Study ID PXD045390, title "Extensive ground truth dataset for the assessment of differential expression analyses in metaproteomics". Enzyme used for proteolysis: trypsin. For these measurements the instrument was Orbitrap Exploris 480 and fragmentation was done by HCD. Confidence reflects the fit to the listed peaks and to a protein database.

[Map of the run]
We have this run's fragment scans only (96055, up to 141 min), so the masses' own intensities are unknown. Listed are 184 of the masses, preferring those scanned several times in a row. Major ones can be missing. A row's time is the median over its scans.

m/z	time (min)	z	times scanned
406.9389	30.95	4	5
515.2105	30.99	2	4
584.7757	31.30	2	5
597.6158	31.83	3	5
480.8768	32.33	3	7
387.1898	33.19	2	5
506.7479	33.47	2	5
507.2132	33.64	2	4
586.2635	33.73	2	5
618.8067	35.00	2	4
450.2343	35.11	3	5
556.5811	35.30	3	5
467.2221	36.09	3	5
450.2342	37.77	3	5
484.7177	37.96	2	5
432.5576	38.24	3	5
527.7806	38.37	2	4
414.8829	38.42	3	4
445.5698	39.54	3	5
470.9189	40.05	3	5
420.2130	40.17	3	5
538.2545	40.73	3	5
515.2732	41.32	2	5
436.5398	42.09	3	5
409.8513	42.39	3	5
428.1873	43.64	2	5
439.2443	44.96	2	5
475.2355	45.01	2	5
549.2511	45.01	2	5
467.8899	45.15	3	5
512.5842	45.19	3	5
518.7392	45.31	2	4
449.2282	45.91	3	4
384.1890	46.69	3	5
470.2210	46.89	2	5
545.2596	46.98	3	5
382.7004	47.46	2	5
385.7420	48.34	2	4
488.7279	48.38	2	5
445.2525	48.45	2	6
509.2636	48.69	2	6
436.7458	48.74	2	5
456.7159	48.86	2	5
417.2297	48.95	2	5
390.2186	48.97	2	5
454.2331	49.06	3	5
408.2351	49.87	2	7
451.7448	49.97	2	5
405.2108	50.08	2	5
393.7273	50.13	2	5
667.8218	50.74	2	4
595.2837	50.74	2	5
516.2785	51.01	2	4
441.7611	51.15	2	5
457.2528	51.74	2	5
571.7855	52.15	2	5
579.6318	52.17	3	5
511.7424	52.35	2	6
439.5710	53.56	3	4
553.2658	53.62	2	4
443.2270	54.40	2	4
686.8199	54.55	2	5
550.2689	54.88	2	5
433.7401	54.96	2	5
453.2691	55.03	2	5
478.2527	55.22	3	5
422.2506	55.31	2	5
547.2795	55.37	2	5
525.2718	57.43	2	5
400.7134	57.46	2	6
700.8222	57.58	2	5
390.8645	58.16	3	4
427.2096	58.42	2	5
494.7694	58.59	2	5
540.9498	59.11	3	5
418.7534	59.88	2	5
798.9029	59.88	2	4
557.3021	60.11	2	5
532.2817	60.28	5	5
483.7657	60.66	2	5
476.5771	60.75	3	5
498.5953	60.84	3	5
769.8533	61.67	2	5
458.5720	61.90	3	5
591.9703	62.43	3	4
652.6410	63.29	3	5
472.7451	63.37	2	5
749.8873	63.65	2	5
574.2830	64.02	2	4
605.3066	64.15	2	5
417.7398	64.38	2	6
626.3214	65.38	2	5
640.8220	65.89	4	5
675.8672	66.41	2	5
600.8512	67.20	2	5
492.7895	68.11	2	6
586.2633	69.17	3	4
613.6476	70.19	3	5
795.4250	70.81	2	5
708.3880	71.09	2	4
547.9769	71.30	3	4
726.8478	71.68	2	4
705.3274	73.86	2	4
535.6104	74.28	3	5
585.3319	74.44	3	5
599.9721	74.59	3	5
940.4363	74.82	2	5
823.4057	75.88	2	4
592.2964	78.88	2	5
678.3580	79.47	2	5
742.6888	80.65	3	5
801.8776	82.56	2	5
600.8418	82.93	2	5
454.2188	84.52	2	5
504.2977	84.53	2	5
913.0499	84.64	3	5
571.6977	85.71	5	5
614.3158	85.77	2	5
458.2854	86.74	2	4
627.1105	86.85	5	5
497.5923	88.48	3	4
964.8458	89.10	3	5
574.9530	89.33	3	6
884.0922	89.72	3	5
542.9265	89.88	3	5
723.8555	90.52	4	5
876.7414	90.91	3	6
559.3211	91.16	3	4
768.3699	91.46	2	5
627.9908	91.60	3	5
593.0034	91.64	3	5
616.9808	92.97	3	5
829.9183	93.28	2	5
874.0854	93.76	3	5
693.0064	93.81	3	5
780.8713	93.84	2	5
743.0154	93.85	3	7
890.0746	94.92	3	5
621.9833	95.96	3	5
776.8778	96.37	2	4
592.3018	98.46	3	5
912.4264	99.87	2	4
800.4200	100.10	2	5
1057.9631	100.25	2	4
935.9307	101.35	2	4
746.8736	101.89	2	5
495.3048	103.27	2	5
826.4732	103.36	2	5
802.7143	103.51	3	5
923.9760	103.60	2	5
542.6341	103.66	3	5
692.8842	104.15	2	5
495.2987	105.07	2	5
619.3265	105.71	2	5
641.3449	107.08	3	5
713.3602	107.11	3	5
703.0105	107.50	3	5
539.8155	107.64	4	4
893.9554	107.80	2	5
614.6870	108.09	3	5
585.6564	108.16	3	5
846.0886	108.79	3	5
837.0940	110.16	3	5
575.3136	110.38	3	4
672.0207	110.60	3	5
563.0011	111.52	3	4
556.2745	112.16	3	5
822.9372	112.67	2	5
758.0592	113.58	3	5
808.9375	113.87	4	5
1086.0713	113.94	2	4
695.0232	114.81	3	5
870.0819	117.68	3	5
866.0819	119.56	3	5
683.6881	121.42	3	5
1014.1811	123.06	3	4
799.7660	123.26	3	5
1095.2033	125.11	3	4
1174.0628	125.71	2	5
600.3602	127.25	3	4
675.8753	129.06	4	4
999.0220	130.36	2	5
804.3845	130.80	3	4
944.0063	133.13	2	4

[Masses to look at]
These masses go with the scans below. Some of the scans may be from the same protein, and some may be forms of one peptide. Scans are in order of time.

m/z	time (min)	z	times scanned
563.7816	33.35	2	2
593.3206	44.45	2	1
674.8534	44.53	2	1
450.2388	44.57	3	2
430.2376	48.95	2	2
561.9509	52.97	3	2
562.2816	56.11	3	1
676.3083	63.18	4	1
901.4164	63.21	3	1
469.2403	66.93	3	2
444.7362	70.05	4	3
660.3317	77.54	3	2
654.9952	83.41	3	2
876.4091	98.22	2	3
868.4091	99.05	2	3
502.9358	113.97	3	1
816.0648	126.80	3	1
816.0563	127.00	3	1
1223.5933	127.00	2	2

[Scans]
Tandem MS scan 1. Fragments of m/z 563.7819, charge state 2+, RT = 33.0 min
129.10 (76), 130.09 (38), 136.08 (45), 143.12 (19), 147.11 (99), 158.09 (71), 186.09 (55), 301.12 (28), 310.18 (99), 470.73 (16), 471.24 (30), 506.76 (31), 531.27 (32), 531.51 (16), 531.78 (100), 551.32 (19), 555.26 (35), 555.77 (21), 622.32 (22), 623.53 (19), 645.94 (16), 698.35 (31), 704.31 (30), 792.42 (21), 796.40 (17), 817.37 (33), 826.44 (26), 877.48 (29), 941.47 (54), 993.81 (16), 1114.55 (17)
Call: NADKM[Oxidation]QIYK, probability 0.99
Labelled peaks: 531.78 prec-CH4SO++ | 310.18 y2 | 147.11 y1 | 129.10 y1-H2O | 158.09 a2 | 186.09 b2 | 941.47 y7 | 136.08 Imm-Y | 130.09 y1-NH3 | 555.26 prec-NH3++ | 817.37 b7 | 698.35 y5 | 506.76 y8++ | 471.24 y7++ | 704.31 b6 | 301.12 b3 | 826.44 y6 | 551.32 y4

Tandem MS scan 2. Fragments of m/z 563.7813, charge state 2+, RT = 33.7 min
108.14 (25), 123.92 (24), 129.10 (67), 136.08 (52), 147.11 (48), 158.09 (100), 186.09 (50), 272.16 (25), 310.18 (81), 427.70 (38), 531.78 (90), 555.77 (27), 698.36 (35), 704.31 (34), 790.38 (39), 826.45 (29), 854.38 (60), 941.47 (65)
The same precursor as scan 1. The peaks in common include scan 1's b2, b6, y1, y2, y5, y6 and y7.
Call: NADKM[Oxidation]QIYK, probability 0.99
Labelled peaks: 158.09 a2 | 531.78 prec-CH4SO++ | 310.18 y2 | 129.10 y1-H2O | 941.47 y7 | 136.08 Imm-Y | 186.09 b2 | 147.11 y1 | 698.36 y5 | 704.31 b6 | 826.45 y6

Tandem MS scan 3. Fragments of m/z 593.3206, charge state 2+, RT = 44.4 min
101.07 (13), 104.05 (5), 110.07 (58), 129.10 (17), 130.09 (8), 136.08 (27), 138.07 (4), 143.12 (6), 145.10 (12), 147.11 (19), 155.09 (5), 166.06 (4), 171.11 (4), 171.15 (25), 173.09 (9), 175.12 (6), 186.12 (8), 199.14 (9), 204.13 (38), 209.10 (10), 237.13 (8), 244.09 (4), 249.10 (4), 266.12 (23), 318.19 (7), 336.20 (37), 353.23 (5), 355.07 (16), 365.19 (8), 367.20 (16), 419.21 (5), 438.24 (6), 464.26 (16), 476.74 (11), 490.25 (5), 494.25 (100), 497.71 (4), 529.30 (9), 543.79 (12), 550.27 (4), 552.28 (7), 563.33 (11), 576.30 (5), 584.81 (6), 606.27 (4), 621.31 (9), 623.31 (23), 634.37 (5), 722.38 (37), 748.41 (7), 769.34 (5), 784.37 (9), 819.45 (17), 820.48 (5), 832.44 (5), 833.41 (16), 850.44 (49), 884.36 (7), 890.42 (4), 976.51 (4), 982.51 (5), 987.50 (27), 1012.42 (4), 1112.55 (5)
Call: VVHQVANAYGK, probability 0.99
Labelled peaks: 494.25 y9++ | 110.07 Imm-H | 850.44 y8 | 204.13 y2 | 336.20 b3 | 722.38 y7 | 136.08 Imm-Y | 987.50 y9 | 171.15 a2 | 623.31 y6 | 266.12 int(HQ) | 147.11 y1 | 129.10 y1-H2O | 819.45 b8 | 833.41 y8-NH3 | 464.26 b4 | 367.20 y3 | 101.07 Imm-Q | 543.79 y10++ | 563.33 b5 | 199.14 b2 | 130.09 y1-NH3 | 237.13 int(VH) | 365.19 int(VHQ) | 186.12 y2-H2O | 318.19 b3-H2O | 552.28 y5 | 748.41 b7 | 143.12 int(VA-CO) | 584.81 prec-NH3++ | 438.24 y4 | 982.51 b9 | 634.37 b6 | 171.11 int(VA)

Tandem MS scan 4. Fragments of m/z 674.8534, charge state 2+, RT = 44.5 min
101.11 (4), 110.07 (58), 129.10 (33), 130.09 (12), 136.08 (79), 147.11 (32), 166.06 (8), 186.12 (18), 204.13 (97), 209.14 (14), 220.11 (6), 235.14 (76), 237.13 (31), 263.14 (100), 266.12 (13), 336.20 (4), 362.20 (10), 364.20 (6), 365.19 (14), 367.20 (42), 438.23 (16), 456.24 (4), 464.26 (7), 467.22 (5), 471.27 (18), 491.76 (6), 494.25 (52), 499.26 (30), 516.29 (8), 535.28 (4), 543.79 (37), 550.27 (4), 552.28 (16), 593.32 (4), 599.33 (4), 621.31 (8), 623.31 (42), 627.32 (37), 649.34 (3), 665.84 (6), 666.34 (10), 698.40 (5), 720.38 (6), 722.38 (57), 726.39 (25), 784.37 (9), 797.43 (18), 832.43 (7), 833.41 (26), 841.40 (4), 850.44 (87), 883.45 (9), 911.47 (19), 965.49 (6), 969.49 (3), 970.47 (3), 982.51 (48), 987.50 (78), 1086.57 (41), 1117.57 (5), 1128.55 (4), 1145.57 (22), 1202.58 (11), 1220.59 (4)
Compared with scan 3, the neutral mass is about 163.07 Da heavier. Recurring here: that scan's y4, y5, y6, y7, y8, y9, y9++ and y10++. Moved by the same mass: scan 3's b2 to 362.20 (b3 here), b3 to 499.26 (b4 here), b4 to 627.32 (b5 here), b5 to 726.39 (b6 here), b6 to 797.43 (b7 here).
Call: YVVHQVANAYGK, probability 0.99
Labelled peaks: 263.14 b2 | 204.13 y2 | 850.44 y8 | 136.08 Imm-Y | 987.50 y9 | 235.14 a2 | 110.07 Imm-H | 722.38 y7 | 494.25 y9++ | 982.51 b9 | 623.31 y6 | 367.20 y3 | 1086.57 y10 | 627.32 b5 | 543.79 y10++ | 129.10 y1-H2O | 147.11 y1 | 237.13 int(VH) | 499.26 b4 | 833.41 y8-NH3 | 726.39 b6 | 1145.57 b10 | 911.47 b8 | 797.43 b7 | 186.12 y2-H2O | 471.27 a4 | 438.23 y4 | 552.28 y5 | 365.19 int(VHQ) | 209.14 int(VH-CO) | 266.12 int(HQ) | 130.09 y1-NH3 | 1202.58 b11 | 362.20 b3 | 666.34 prec-NH3++ | 464.26 int(VVHQ) | 965.49 b9-NH3 | 665.84 prec-H2O++ | 491.76 b9++ | 1117.57 a10 | 698.40 a6 | 593.32 y11++ | 101.11 Imm-K | 456.24 b8++ | 535.28 y10-NH3++ | 336.20 int(VVH) | 1128.55 b10-NH3 | 970.47 y9-NH3

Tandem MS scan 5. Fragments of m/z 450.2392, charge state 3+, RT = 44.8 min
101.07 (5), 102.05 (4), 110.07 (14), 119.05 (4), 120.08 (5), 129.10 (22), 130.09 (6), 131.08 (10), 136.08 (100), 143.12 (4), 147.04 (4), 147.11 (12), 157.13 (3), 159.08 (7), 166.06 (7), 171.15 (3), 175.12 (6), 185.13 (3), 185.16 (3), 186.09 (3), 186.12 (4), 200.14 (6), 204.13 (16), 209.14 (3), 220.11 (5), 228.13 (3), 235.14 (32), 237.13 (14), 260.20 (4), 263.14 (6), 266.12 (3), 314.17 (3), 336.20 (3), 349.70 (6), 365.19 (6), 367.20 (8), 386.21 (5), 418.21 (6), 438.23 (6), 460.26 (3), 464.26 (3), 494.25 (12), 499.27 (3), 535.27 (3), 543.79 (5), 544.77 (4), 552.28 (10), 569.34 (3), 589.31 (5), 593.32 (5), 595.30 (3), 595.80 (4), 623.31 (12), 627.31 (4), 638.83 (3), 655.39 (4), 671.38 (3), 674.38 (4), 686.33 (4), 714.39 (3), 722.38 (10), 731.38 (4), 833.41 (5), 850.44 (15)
Same neutral mass as scan 4, in a different charge state and at about the same time. The peaks in common include scan 4's y4, y5, y6, y7, y8, y9++, y10++ and y11++.
Call: YVVHQVANAYGK, probability 0.99
Labelled peaks: 136.08 Imm-Y | 235.14 a2 | 129.10 y1-H2O | 204.13 y2 | 850.44 y8 | 237.13 int(VH) | 110.07 Imm-H | 494.25 y9++ | 623.31 y6 | 147.11 y1 | 722.38 y7 | 552.28 y5 | 367.20 y3 | 438.23 y4 | 365.19 int(VHQ) | 200.14 int(QV-CO) | 263.14 b2 | 130.09 y1-NH3 | 543.79 y10++ | 833.41 y8-NH3 | 101.07 Imm-Q | 593.32 y11++ | 186.12 y2-H2O | 186.09 int(AN) | 228.13 int(QV) | 336.20 int(VVH) | 266.12 int(HQ) | 464.26 int(VVHQ) | 209.14 int(VH-CO) | 499.27 b4 | 314.17 b5++

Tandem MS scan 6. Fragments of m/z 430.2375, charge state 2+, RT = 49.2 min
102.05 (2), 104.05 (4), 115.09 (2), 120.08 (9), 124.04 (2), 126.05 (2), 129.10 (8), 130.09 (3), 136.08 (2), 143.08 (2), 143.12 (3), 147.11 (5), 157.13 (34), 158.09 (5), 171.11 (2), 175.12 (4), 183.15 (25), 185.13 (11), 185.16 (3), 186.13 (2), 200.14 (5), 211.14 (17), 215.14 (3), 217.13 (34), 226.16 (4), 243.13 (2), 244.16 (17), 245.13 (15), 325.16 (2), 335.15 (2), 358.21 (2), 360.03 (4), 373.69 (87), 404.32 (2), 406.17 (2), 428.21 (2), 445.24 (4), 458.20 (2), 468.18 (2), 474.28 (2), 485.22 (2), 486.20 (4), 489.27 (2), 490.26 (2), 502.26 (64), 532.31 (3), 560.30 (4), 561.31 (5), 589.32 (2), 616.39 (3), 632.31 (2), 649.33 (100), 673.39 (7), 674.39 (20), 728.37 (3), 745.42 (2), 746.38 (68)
Call: IPFGSNPK, probability 0.99
Labelled peaks: 649.33 y6 | 373.69 y7++ | 746.38 y7 | 502.26 b5 | 217.13 int(PF-CO) | 183.15 a2 | 244.16 y2 | 211.14 b2 | 245.13 int(PF) | 120.08 Imm-F | 129.10 y1-H2O | 147.11 y1 | 226.16 y2-H2O | 445.24 y4 | 130.09 y1-NH3 | 728.37 y7-H2O | 358.21 b3 | 406.17 int(FGSN) | 632.31 y6-NH3 | 428.21 y4-NH3

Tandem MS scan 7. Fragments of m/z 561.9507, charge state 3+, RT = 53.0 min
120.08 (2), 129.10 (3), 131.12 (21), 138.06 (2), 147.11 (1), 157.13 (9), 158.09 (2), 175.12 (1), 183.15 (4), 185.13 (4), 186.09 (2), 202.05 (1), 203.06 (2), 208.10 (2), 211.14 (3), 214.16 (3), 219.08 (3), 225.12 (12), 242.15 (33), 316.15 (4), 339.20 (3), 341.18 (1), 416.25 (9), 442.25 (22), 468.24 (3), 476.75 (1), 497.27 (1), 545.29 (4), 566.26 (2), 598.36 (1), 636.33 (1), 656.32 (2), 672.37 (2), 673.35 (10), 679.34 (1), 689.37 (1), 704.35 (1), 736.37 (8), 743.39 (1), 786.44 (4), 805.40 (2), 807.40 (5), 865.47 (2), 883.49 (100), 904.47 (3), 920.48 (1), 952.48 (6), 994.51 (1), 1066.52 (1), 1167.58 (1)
Call: AINAFTNPSTNSYKR, probability 0.70; else ALNAFTNPSTNSYKR, probability 0.15
The I/L forms fit the peaks equally well.
Labelled peaks, assuming the first: 157.13 a2 | 952.48 y8 | 185.13 b2 | 120.08 Imm-F | 158.09 y1-NH3 | 1167.58 y10 | 476.75 y8++ | 175.12 y1 | 1066.52 y9
Likely co-fragmented peptide: SDLAGIM[Oxidation]ASNK/2 at m/z 561.78, with 147.11 y1 | 203.06 b2 | 316.15 b3 | 566.26 y5 | 679.34 y6 | 736.37 y7 | 807.40 y8 | 920.48 y9

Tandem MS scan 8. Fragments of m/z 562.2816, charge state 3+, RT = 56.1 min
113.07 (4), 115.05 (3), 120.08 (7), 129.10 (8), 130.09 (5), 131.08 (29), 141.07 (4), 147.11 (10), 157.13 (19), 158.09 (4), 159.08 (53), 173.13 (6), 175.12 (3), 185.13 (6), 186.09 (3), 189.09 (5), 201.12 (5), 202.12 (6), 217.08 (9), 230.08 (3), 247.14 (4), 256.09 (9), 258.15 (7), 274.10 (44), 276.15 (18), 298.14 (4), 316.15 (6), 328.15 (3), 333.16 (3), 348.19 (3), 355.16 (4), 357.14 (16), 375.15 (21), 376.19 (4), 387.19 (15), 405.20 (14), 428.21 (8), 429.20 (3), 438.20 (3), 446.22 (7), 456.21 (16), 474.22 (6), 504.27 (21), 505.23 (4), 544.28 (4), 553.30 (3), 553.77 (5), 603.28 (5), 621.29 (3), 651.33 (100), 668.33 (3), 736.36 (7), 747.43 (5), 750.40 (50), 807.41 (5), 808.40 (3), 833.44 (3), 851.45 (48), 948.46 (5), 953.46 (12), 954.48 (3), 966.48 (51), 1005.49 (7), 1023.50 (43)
Call: AINAFTNPSTN[Deamidated]SYKR, probability 0.40; else ALNAFTNPSTN[Deamidated]SYKR, probability 0.10
The I/L forms fit the peaks equally well.
Labelled peaks, assuming the first: 157.13 a2 | 953.46 y8 | 120.08 Imm-F | 185.13 b2 | 376.19 y6-H2O++ | 158.09 y1-NH3 | 175.12 y1 | 553.30 y4 | 668.33 y5

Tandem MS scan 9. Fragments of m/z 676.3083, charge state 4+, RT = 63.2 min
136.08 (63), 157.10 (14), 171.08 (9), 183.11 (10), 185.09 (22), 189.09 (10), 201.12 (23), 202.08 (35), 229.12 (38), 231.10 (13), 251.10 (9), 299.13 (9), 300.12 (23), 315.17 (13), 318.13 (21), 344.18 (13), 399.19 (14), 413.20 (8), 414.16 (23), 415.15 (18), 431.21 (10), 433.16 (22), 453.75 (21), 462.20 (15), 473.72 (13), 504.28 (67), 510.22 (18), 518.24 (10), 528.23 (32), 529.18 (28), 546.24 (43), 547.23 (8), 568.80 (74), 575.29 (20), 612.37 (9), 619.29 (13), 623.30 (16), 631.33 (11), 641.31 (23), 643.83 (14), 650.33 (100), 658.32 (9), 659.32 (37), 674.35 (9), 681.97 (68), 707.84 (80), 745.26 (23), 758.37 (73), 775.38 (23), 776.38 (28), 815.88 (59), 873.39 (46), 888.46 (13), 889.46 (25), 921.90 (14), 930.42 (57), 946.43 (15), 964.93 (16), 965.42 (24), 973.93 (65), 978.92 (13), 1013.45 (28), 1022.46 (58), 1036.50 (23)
Call: LDSTELPSNDDTDYETGNLGHRPR, probability 0.90
Labelled peaks: 650.33 y11++ | 707.84 y12++ | 568.80 y10++ | 758.37 y13++ | 681.97 y18+++ | 504.28 y9++ | 973.93 y17++ | 136.08 Imm-Y | 815.88 y14++ | 1022.46 y18++ | 930.42 y16++ | 873.39 y15++ | 546.24 b5 | 229.12 b2 | 659.32 b6 | 528.23 b5-H2O | 1013.45 y18-H2O++ | 965.42 y17-NH3++ | 300.12 int(STE-H2O) | 641.31 b6-H2O | 414.16 int(PSND) | 201.12 a2 | 185.09 int(PS) | 433.16 int(DSTE) | 453.75 y8++ | 318.13 int(STE) | 964.93 y17-H2O++ | 921.90 y16-NH3++ | 157.10 int(PS-CO) | 399.19 b4-H2O | 344.18 int(TEL) | 231.10 int(TE) | 631.33 a6 | 518.24 a5 | 189.09 int(ST) | 431.21 int(STEL) | 299.13 int(PSN) | 171.08 int(ST-H2O)
Likely co-fragmented peptide: SNIM[Oxidation]LVGPTGC[Carbamidomethyl]GK/2 at m/z 675.33, with 202.08 b2 | 315.17 b3 | 462.20 b4 | 619.29 y6 | 674.35 b6 | 775.38 y8 | 888.46 y9

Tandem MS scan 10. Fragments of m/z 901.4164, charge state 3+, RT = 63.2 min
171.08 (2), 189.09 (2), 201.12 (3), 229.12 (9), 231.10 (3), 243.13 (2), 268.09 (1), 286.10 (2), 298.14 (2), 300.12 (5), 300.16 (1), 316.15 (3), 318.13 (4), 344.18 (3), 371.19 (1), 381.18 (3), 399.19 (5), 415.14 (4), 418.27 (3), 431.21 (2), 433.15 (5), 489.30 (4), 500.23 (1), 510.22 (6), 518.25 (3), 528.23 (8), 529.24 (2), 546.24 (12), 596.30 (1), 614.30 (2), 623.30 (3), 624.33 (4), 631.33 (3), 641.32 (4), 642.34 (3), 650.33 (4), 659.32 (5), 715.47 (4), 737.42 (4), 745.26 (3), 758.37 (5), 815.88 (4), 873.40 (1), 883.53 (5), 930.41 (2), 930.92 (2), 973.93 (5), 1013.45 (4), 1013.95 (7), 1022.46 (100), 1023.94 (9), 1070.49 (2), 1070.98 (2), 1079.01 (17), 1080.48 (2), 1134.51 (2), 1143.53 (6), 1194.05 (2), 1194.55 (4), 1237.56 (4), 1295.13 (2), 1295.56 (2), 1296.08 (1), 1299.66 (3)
The same neutral mass as scan 9, at another charge and at about the same time. Shared peaks include that scan's b6, y11++, y13++, y14++, y15++, y16++, y17++ and y18++.
Call: LDSTELPSNDDTDYETGNLGHRPR, probability 0.90
Labelled peaks: 1022.46 y18++ | 1079.01 y19++ | 546.24 b5 | 229.12 b2 | 528.23 b5-H2O | 1013.95 y18-NH3++ | 1143.53 y20++ | 433.15 int(DSTE) | 758.37 y13++ | 659.32 b6 | 300.12 int(STE-H2O) | 399.19 b4-H2O | 973.93 y17++ | 318.13 int(STE) | 650.33 y11++ | 815.88 y14++ | 1237.56 y22++ | 1194.55 y21++ M+1 | 1013.45 y18-H2O++ | 641.32 b6-H2O | 316.15 b3 | 201.12 a2 | 631.33 a6 | 1299.66 y11 | 231.10 int(TE) | 344.18 int(TEL) | 518.25 a5 | 431.21 int(STEL) | 1134.51 y20-H2O++ | 930.41 y16++ | 243.13 int(EL) | 1194.05 y21++ | 171.08 int(ST-H2O) | 298.14 b3-H2O | 1070.49 y19-NH3++ | 189.09 int(ST) | 873.40 y15++

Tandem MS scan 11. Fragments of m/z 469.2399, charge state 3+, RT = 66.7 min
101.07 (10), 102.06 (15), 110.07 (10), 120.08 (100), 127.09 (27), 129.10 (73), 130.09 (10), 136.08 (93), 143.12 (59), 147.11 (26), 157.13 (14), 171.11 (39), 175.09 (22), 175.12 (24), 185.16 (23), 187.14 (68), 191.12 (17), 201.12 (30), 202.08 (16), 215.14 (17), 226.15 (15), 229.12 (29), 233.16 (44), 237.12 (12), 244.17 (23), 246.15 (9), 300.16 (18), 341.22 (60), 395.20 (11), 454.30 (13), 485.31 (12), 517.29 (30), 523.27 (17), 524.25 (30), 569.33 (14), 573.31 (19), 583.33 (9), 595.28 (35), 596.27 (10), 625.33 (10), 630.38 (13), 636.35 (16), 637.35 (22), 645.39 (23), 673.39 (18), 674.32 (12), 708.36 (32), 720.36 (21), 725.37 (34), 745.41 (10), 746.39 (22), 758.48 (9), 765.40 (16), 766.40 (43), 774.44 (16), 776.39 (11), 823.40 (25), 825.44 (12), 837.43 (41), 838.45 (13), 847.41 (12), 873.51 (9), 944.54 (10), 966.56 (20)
Call: AMDKDLYDLPPK, probability 0.99
Labelled peaks: 136.08 Imm-Y | 129.10 y1-H2O | 341.22 y3 | 171.11 y3++ | 147.11 y1 | 244.17 y2 | 175.09 a2 | 226.15 y2-H2O | 569.33 y5 | 454.30 y4 | 674.32 b6 | 130.09 y1-NH3

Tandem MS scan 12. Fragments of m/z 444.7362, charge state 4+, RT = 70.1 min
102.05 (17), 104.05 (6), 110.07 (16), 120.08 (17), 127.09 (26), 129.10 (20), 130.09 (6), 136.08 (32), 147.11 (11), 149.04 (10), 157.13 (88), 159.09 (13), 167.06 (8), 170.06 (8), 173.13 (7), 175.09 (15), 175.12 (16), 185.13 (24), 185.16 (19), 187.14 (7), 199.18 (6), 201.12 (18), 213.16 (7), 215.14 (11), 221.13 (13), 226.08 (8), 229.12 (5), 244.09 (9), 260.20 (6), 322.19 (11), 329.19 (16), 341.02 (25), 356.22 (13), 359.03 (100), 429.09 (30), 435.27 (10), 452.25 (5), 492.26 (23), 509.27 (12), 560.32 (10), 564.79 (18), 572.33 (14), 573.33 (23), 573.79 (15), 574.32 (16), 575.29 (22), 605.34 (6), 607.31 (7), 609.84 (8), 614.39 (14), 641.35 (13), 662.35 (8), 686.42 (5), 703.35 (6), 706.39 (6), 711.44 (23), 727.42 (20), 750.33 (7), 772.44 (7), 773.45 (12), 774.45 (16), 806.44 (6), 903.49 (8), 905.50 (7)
Compared with scan 11, this peptide measures about 370.22 Da heavier. Shared peaks include scan 11's y1. Shifted by that mass, divided by the ion's charge: scan 11's y2 to 614.39 (y5 here), y3 to 711.44 (y6 here), y3++ to 356.22 (y6++ here).
Call: AMDKDLYDLPPKELK, probability 0.90
Labelled peaks: 136.08 Imm-Y | 711.44 y6 | 129.10 y1-H2O | 102.05 Imm-E | 175.09 a2 | 614.39 y5 | 356.22 y6++ | 147.11 y1 | 260.20 y2 | 130.09 y1-NH3 | 104.05 Imm-M

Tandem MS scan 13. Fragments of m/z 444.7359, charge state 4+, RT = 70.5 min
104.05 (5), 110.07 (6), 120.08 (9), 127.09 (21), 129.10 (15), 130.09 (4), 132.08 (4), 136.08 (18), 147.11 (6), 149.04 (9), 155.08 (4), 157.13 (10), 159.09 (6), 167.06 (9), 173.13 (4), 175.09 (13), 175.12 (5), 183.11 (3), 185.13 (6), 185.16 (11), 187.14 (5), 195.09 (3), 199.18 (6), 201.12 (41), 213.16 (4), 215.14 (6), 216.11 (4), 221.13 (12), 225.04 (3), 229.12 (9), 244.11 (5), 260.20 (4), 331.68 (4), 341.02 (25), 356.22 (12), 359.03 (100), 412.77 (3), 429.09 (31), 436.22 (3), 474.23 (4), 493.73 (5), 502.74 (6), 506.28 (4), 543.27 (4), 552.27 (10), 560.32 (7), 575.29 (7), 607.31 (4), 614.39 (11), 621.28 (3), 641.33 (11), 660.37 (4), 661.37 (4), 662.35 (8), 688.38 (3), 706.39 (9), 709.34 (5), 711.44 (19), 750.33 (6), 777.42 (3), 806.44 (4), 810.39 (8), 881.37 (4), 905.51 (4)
The same precursor as scan 12 and at about the same time. The peaks in common include that scan's y1, y2, y5, y6 and y6++.
Call: AMDKDLYDLPPKELK, probability 0.90
Labelled peaks: 711.44 y6 | 136.08 Imm-Y | 129.10 y1-H2O | 175.09 a2 | 356.22 y6++ | 614.39 y5 | 147.11 y1 | 104.05 Imm-M | 260.20 y2 | 130.09 y1-NH3 | 412.77 y7++

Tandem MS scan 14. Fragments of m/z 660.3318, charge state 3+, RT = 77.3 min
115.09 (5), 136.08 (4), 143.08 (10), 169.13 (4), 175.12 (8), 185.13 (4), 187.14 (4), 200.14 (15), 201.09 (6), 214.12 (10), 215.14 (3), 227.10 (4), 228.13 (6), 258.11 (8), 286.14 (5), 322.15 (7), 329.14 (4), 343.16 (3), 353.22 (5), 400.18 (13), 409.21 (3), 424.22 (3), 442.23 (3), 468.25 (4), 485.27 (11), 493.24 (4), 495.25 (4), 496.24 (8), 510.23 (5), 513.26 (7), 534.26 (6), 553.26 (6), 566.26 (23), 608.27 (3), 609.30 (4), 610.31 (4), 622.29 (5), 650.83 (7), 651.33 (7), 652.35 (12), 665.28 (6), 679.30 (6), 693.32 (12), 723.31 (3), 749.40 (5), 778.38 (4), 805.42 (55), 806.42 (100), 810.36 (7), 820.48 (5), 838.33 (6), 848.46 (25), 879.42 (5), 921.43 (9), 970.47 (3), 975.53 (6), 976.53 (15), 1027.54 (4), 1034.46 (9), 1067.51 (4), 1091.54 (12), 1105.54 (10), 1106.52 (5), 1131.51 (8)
Call: VKGGYFPVPPVDSAQDM[Oxidation]R, probability 0.90
Labelled peaks: 848.46 b8 | 566.26 y10++ | 652.35 b6 | 1034.46 y9 | 175.12 y1 | 1131.51 y10 | 322.15 y2 | 838.33 y7 | 534.26 y10-CH4SO++ | 749.40 b7 | 136.08 Imm-Y | 1067.51 y10-CH4SO | 723.31 y6
Likely co-fragmented peptide: AAAEGIPVVGYDR/2 at m/z 659.34, with 143.08 b2 | 214.12 b3 | 343.16 b4 | 400.18 b5 | 510.23 y4 | 513.26 b6 | 805.42 y7 | 975.53 y9

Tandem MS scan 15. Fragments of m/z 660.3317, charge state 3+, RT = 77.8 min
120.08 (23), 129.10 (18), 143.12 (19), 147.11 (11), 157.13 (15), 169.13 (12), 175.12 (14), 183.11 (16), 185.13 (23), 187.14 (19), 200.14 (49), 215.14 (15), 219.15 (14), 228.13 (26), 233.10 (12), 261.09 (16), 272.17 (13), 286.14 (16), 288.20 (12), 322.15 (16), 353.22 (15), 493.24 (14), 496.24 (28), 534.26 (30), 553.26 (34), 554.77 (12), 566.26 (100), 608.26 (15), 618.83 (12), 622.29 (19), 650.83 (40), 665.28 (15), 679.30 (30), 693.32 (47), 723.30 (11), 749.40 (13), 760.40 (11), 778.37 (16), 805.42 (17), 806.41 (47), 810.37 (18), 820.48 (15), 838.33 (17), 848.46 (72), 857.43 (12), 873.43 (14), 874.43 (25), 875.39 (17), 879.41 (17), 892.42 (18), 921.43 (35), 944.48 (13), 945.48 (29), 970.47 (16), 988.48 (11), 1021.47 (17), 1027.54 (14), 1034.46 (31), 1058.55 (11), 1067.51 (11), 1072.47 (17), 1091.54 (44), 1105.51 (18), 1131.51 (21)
Same precursor as scan 14 and at about the same time. Shared peaks include that scan's b8, y1, y2, y6, y7, y9, y10 and y10++.
Call: VKGGYFPVPPVDSAQDM[Oxidation]R, probability 0.90
Labelled peaks: 566.26 y10++ | 848.46 b8 | 1034.46 y9 | 534.26 y10-CH4SO++ | 496.24 int(PPVDS) | 120.08 Imm-F | 1131.51 y10 | 838.33 y7 | 322.15 y2 | 175.12 y1 | 749.40 b7 | 1067.51 y10-CH4SO | 723.30 y6

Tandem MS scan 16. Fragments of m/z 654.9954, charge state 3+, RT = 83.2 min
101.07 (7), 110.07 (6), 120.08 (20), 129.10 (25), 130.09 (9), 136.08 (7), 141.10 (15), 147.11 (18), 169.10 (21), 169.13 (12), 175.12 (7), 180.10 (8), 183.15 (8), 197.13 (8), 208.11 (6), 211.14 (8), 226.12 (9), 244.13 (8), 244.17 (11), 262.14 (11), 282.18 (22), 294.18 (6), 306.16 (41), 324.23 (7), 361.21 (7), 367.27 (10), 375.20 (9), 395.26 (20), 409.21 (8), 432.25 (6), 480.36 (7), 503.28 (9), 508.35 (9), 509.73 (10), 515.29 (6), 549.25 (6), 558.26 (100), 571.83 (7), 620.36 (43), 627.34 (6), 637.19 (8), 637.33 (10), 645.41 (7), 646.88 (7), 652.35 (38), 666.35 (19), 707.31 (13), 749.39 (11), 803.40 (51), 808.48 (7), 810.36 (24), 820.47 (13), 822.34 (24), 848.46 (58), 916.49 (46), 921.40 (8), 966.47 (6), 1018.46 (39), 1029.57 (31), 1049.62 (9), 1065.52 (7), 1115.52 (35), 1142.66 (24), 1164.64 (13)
Compared with scan 15, this peptide measures about 16.01 Da lighter. The peaks in common include that scan's b7, b8 and y1. Moved by the same mass, divided by the ion's charge: that scan's y6 to 707.31, y7 to 822.34, y9 to 1018.46, y10 to 1115.52, y10++ to 558.26.
Call: VKGGYFPVPPVDSAQDMR, probability 0.99
Labelled peaks: 558.26 y10++ | 848.46 b8 | 306.16 y2 | 1018.46 y9 | 652.35 b6 | 1115.52 y10 | 822.34 y7 | 120.08 Imm-F | 820.47 a8 | 707.31 y6 | 169.13 int(PV-CO) | 749.39 b7 | 509.73 y9++ | 375.20 b7++ | 197.13 int(PV) | 921.40 y8 | 211.14 b2-NH3 | 409.21 int(PPVD) | 175.12 y1 | 101.07 Imm-Q | 136.08 Imm-Y | 549.25 y4 | 294.18 int(PVP)
Likely co-fragmented peptide: APLLLHYAGLDK/2 at m/z 655.88, with 147.11 y1 | 169.10 b2 | 262.14 y2 | 282.18 b3 | 395.26 b4 | 432.25 y4 | 503.28 y5 | 508.35 b5 | 645.41 b6 | 666.35 y6 | 803.40 y7 | 916.49 y8 | 1029.57 y9 | 1049.62 b10 | 1142.66 y10 | 1164.64 b11

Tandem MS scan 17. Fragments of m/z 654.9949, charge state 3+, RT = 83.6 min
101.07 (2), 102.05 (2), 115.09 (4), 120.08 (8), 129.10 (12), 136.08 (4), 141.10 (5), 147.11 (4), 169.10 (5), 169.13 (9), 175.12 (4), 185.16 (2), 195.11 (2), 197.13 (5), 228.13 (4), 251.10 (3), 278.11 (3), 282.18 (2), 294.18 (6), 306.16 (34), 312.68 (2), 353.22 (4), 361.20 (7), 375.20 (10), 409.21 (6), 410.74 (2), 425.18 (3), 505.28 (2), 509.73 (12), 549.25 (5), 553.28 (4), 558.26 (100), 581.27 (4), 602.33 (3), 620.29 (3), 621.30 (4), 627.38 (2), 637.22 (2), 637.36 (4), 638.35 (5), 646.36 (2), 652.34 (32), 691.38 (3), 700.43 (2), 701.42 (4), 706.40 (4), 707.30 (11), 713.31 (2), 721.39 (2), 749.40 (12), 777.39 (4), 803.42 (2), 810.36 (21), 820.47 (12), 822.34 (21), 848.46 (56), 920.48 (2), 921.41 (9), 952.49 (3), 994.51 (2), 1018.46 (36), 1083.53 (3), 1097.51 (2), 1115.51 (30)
The same precursor as scan 16 and at about the same time. Shared peaks include scan 16's y1, y2, y7, y8, y9, y9++, y10 and y10++.
Call: VKGGYFPVPPVDSAQDMR, probability 0.99
Labelled peaks: 558.26 y10++ | 848.46 b8 | 1018.46 y9 | 306.16 y2 | 652.34 b6 | 1115.51 y10 | 822.34 y7 | 749.40 b7 | 509.73 y9++ | 820.47 a8 | 375.20 b7++ | 921.41 y8 | 169.13 int(PV-CO) | 120.08 Imm-F | 409.21 int(PPVD) | 294.18 int(PVP) | 197.13 int(PV) | 175.12 y1 | 136.08 Imm-Y | 425.18 int(GGYF) | 278.11 int(GGY) | 101.07 Imm-Q | 505.28 b5 | 1097.51 y10-H2O | 195.11 int(PP)
Likely co-fragmented peptide: LNMGGFPAYAAAK/2 at m/z 655.83, with 147.11 y1 | 228.13 b2 | 620.29 b6 | 691.38 y7 | 952.49 y10 | 1083.53 y11

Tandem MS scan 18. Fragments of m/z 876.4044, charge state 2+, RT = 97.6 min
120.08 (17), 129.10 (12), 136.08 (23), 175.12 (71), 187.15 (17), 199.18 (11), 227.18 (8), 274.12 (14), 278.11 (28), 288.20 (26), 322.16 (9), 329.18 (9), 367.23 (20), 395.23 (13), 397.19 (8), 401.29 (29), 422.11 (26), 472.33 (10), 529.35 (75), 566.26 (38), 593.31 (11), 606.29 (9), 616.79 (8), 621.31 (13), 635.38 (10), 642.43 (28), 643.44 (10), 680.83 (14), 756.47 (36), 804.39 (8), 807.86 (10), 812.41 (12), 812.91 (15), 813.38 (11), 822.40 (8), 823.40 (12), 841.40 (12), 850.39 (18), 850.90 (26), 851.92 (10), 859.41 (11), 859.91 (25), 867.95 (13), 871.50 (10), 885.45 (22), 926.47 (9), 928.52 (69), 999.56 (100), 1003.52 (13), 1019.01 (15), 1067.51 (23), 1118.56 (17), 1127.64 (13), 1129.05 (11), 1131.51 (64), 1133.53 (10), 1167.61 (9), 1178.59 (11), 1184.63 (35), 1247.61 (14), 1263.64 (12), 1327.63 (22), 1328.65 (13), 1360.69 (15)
Relative to scan 15, this peptide measures about 227.18 Da lighter. Recurring here: scan 15's y1, y2, y10 and y10++.
Call: GGYFPVPPVDSAQDM[Oxidation]R, probability 0.90
Labelled peaks: 175.12 y1 | 1131.51 y10 | 566.26 y10++ | 278.11 b3 | 136.08 Imm-Y | 1067.51 y10-CH4SO | 1327.63 y12 | 120.08 Imm-F | 621.31 b6 | 1263.64 y12-CH4SO | 593.31 a6 | 322.16 y2

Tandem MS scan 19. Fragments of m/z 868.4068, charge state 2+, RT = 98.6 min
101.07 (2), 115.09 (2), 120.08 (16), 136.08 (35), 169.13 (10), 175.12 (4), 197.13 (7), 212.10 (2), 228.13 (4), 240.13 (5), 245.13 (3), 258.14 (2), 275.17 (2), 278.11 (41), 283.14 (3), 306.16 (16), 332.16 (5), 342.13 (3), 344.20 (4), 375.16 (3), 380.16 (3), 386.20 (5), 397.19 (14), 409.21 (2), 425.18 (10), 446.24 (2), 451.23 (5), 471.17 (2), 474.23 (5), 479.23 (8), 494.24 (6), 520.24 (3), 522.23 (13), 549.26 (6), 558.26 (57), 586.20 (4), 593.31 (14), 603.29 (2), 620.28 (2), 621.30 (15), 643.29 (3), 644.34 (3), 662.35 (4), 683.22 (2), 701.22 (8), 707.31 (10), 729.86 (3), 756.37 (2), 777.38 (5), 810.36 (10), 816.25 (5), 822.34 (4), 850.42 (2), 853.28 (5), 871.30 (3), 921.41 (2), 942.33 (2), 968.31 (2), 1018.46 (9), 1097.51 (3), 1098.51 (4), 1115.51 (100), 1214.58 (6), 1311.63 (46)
Relative to scan 18, the neutral mass is about 16.00 Da lighter. Shared peaks include that scan's b3, b6 and y1. Moved by the same mass, divided by the ion's charge: that scan's y2 to 306.16, y10 to 1115.51, y10++ to 558.26, y12 to 1311.63.
Call: GGYFPVPPVDSAQDMR, probability 0.99
Labelled peaks: 1115.51 y10 | 558.26 y10++ | 1311.63 y12 | 278.11 b3 | 136.08 Imm-Y | 120.08 Imm-F | 306.16 y2 | 621.30 b6 | 397.19 a4 | 593.31 a6 | 522.23 b5 | 169.13 int(PV-CO) | 707.31 y6 | 425.18 b4 | 1018.46 y9 | 197.13 int(PV) | 494.24 a5 | 1214.58 y11 | 822.34 y7 | 175.12 y1 | 344.20 int(FPV) | 245.13 int(FP) | 729.86 y13++ | 101.07 Imm-Q | 603.29 b6-H2O | 620.28 y5 | 409.21 int(PPVD) | 921.41 y8

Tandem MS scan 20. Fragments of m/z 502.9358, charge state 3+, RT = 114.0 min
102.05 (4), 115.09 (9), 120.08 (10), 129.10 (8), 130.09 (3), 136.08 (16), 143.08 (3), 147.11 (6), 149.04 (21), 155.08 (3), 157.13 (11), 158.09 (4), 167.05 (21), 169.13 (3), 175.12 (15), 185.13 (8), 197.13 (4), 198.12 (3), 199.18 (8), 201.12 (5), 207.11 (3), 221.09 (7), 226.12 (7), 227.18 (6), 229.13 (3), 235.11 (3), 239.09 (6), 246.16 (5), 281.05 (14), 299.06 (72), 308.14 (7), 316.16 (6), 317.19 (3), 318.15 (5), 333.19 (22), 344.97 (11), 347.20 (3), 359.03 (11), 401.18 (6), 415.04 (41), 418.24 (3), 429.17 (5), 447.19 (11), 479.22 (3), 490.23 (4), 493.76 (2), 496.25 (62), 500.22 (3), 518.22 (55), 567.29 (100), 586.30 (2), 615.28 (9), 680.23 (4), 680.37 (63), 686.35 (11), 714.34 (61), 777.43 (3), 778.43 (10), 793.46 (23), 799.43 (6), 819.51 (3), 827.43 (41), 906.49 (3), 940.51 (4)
Call: PGYEAPVLLAYSAR, probability 0.99
Labelled peaks: 567.29 y5 | 680.37 y6 | 496.25 y4 | 714.34 b7 | 518.22 b5 | 827.43 b8 | 793.46 y7 | 333.19 y3 | 136.08 Imm-Y | 175.12 y1 | 157.13 int(LA-CO) | 447.19 b4 | 686.35 a7 | 615.28 b6 | 185.13 int(LA) | 199.18 int(LL-CO) | 316.16 y3-NH3 | 799.43 a8 | 227.18 int(LL) | 318.15 b3 | 246.16 y2 | 429.17 b4-H2O | 490.23 a5 | 102.05 Imm-E | 940.51 b9 | 197.13 int(PV) | 158.09 y1-NH3 | 207.11 int(AY-CO) | 169.13 int(PV-CO) | 155.08 b2 | 500.22 b5-H2O | 229.13 y2-NH3 | 479.22 y4-NH3 | 235.11 int(AY)

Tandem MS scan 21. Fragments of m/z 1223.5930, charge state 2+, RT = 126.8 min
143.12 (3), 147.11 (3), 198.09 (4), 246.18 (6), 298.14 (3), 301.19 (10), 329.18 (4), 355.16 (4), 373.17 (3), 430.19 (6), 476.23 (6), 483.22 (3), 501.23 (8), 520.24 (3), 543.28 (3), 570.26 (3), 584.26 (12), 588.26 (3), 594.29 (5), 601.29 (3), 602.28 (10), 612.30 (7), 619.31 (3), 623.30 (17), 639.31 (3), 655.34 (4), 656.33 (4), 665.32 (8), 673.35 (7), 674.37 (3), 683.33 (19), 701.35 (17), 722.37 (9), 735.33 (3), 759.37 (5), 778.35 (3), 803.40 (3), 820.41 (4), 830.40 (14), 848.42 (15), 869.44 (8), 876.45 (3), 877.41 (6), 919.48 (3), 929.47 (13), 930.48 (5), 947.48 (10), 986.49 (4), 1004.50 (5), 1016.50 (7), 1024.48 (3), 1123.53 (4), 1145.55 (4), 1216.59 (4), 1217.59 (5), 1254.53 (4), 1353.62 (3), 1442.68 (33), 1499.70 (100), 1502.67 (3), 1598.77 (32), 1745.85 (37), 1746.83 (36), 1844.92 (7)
Call: ASGIGDTVFVGPEAEFFVFDDVK, probability 0.99
Labelled peaks: 1499.70 y13 | 1745.85 y15 | 1442.68 y12 | 1598.77 y14 | 683.33 b8-H2O | 623.30 y5 | 701.35 b8 | 848.42 b9 | 830.40 b9-H2O | 929.47 b10-H2O | 584.26 b7-H2O | 947.48 b10 | 301.19 a4 | 602.28 b7 | 722.37 y6 | 869.44 y7 | 501.23 b6 | 1016.50 y8 | 673.35 a8 | 1844.92 y16 | 246.18 y2 | 476.23 y4 | 1217.59 y10 M+1 | 1004.50 b11 | 1216.59 y10 | 1145.55 y9 | 986.49 b11-H2O | 329.18 b4 | 355.16 int(GPEA) | 198.09 b3-H2O | 147.11 y1 | 919.48 a10 | 483.22 b6-H2O | 373.17 int(GDTV) | 298.14 int(PEA)

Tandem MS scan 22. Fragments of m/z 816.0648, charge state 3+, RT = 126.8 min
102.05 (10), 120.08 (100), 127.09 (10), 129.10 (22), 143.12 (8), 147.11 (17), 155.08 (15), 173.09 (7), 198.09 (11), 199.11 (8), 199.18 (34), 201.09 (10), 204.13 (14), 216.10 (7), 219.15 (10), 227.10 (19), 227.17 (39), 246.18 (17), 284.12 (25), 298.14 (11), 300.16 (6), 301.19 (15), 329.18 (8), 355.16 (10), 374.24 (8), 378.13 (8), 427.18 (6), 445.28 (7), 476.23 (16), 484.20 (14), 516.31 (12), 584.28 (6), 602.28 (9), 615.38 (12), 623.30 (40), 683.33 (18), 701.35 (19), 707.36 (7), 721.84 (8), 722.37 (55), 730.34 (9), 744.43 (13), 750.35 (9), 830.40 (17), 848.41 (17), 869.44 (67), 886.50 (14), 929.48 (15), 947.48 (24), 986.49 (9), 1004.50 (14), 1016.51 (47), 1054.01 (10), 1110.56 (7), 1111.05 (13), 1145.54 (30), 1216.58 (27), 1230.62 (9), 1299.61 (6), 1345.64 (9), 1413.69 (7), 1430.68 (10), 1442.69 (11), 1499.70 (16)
Same neutral mass as scan 21, in a different charge state and at about the same time. Recurring here: scan 21's y5, y6, y7, y8, y9, y10, y12 and y13.
Call: ASGIGDTVFVGPEAEFFVFDDVK, probability 0.99
Labelled peaks: 120.08 Imm-F | 869.44 y7 | 722.37 y6 | 1016.51 y8 | 623.30 y5 | 1145.54 y9 | 1216.58 y10 | 284.12 int(GPE) | 947.48 b10 | 129.10 y1-H2O | 227.10 int(PE) | 701.35 b8 | 683.33 b8-H2O | 830.40 b9-H2O | 848.41 b9 | 246.18 y2 | 147.11 y1 | 476.23 y4 | 1499.70 y13 | 155.08 int(GP) | 301.19 a4 | 929.48 b10-H2O | 1004.50 b11 | 298.14 int(PEA) | 198.09 b3-H2O | 1442.69 y12 | 201.09 int(EA) | 127.09 int(GP-CO) | 1430.68 b15 | 355.16 int(GPEA) | 102.05 Imm-E | 602.28 b7 | 1345.64 y11 | 1230.62 b13 | 750.35 y13++ | 986.49 b11-H2O | 199.11 int(PE-CO) | 329.18 b4 | 721.84 y12++ | 378.13 int(FDD) | 173.09 int(EA-CO) | 216.10 b3 | 427.18 int(PEAE) | 584.28 b7-H2O
Likely co-fragmented peptide: LLLGEGVEKEETDFAAEVAAAVKG/3 at m/z 816.10, with 204.13 y2 | 227.17 b2 | 374.24 y4 | 445.28 y5 | 516.31 y6 | 615.38 y7 | 744.43 y8 | 886.50 y10

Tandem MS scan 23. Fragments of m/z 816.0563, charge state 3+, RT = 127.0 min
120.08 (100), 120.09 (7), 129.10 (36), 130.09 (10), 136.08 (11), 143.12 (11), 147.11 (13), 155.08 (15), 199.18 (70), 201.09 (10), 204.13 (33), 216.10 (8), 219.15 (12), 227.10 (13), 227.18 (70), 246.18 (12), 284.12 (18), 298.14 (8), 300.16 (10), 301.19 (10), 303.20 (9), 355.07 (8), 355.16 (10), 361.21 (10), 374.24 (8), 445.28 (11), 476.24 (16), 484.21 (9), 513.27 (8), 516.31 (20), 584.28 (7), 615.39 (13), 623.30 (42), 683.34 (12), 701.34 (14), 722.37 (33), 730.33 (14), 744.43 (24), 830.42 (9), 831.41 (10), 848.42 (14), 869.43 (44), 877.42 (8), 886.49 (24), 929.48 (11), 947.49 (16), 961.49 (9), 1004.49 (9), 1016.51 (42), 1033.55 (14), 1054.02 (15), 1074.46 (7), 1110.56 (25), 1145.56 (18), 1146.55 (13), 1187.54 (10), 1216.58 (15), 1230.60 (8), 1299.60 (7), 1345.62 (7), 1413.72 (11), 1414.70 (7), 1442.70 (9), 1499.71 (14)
The same neutral mass as scan 21, at another charge and at about the same time. The peaks in common include that scan's y5, y6, y7, y8, y9, y10, y12 and y13.
Call: ASGIGDTVFVGPEAEFFVFDDVK, probability 0.90
Labelled peaks: 120.08 Imm-F | 869.43 y7 | 623.30 y5 | 1016.51 y8 | 129.10 y1-H2O | 722.37 y6 | 284.12 int(GPE) | 1145.56 y9 | 947.49 b10 | 476.24 y4 | 155.08 int(GP) | 1216.58 y10 | 701.34 b8 | 848.42 b9 | 1499.71 y13 | 227.10 int(PE) | 147.11 y1 | 683.34 b8-H2O | 246.18 y2 | 929.48 b10-H2O | 130.09 y1-NH3 | 201.09 int(EA) | 355.16 int(GPEA) | 361.21 y3 | 1004.49 b11 | 1442.70 y12 | 1230.60 b13 | 298.14 int(PEA) | 216.10 b3 | 1345.62 y11
Likely co-fragmented peptide: LLLGEGVEKEETDFAAEVAAAVKG/3 at m/z 816.10, with 204.13 y2 | 227.18 b2 | 303.20 y3 | 374.24 y4 | 445.28 y5 | 516.31 y6 | 744.43 y8 | 886.49 y10

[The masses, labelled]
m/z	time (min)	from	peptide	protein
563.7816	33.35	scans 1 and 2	NADKM[Oxidation]QIYK	a variant or close relative of glnA
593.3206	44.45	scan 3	VVHQVANAYGK	glnA
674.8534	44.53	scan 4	YVVHQVANAYGK	glnA
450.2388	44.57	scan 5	YVVHQVANAYGK	glnA
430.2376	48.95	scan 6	IPFGSNPK	glnA
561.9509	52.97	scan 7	AINAFTNPSTNSYKR (I or L uncertain)	glnA
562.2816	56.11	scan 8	AINAFTNPSTN[Deamidated]SYKR (only a guess)	glnA, if the peptide is right
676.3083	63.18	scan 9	LDSTELPSNDDTDYETGNLGHRPR	glnA
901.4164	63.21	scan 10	LDSTELPSNDDTDYETGNLGHRPR	glnA
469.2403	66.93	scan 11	AMDKDLYDLPPK	glnA
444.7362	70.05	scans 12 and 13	AMDKDLYDLPPKELK	glnA
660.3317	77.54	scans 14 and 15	VKGGYFPVPPVDSAQDM[Oxidation]R	glnA
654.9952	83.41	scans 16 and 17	VKGGYFPVPPVDSAQDMR	glnA
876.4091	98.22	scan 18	GGYFPVPPVDSAQDM[Oxidation]R	glnA
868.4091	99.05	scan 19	GGYFPVPPVDSAQDMR	glnA
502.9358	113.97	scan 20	PGYEAPVLLAYSAR	glnA
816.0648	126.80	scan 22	ASGIGDTVFVGPEAEFFVFDDVK	a variant or close relative of glnA
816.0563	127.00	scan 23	ASGIGDTVFVGPEAEFFVFDDVK	a variant or close relative of glnA
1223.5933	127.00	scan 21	ASGIGDTVFVGPEAEFFVFDDVK	a variant or close relative of glnA

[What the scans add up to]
- Scans 1, 2, 3, 4, 5, 6, 7, 9, 10, 11, 12, 13, 14, 15, 16, 17, 18, 19, 20, 21, 22 and 23: 12 peptides of Glutamine synthetase (glnA, P09826, Rhizobium leguminosarum) or of its close relatives. Scan 8 may belong here too.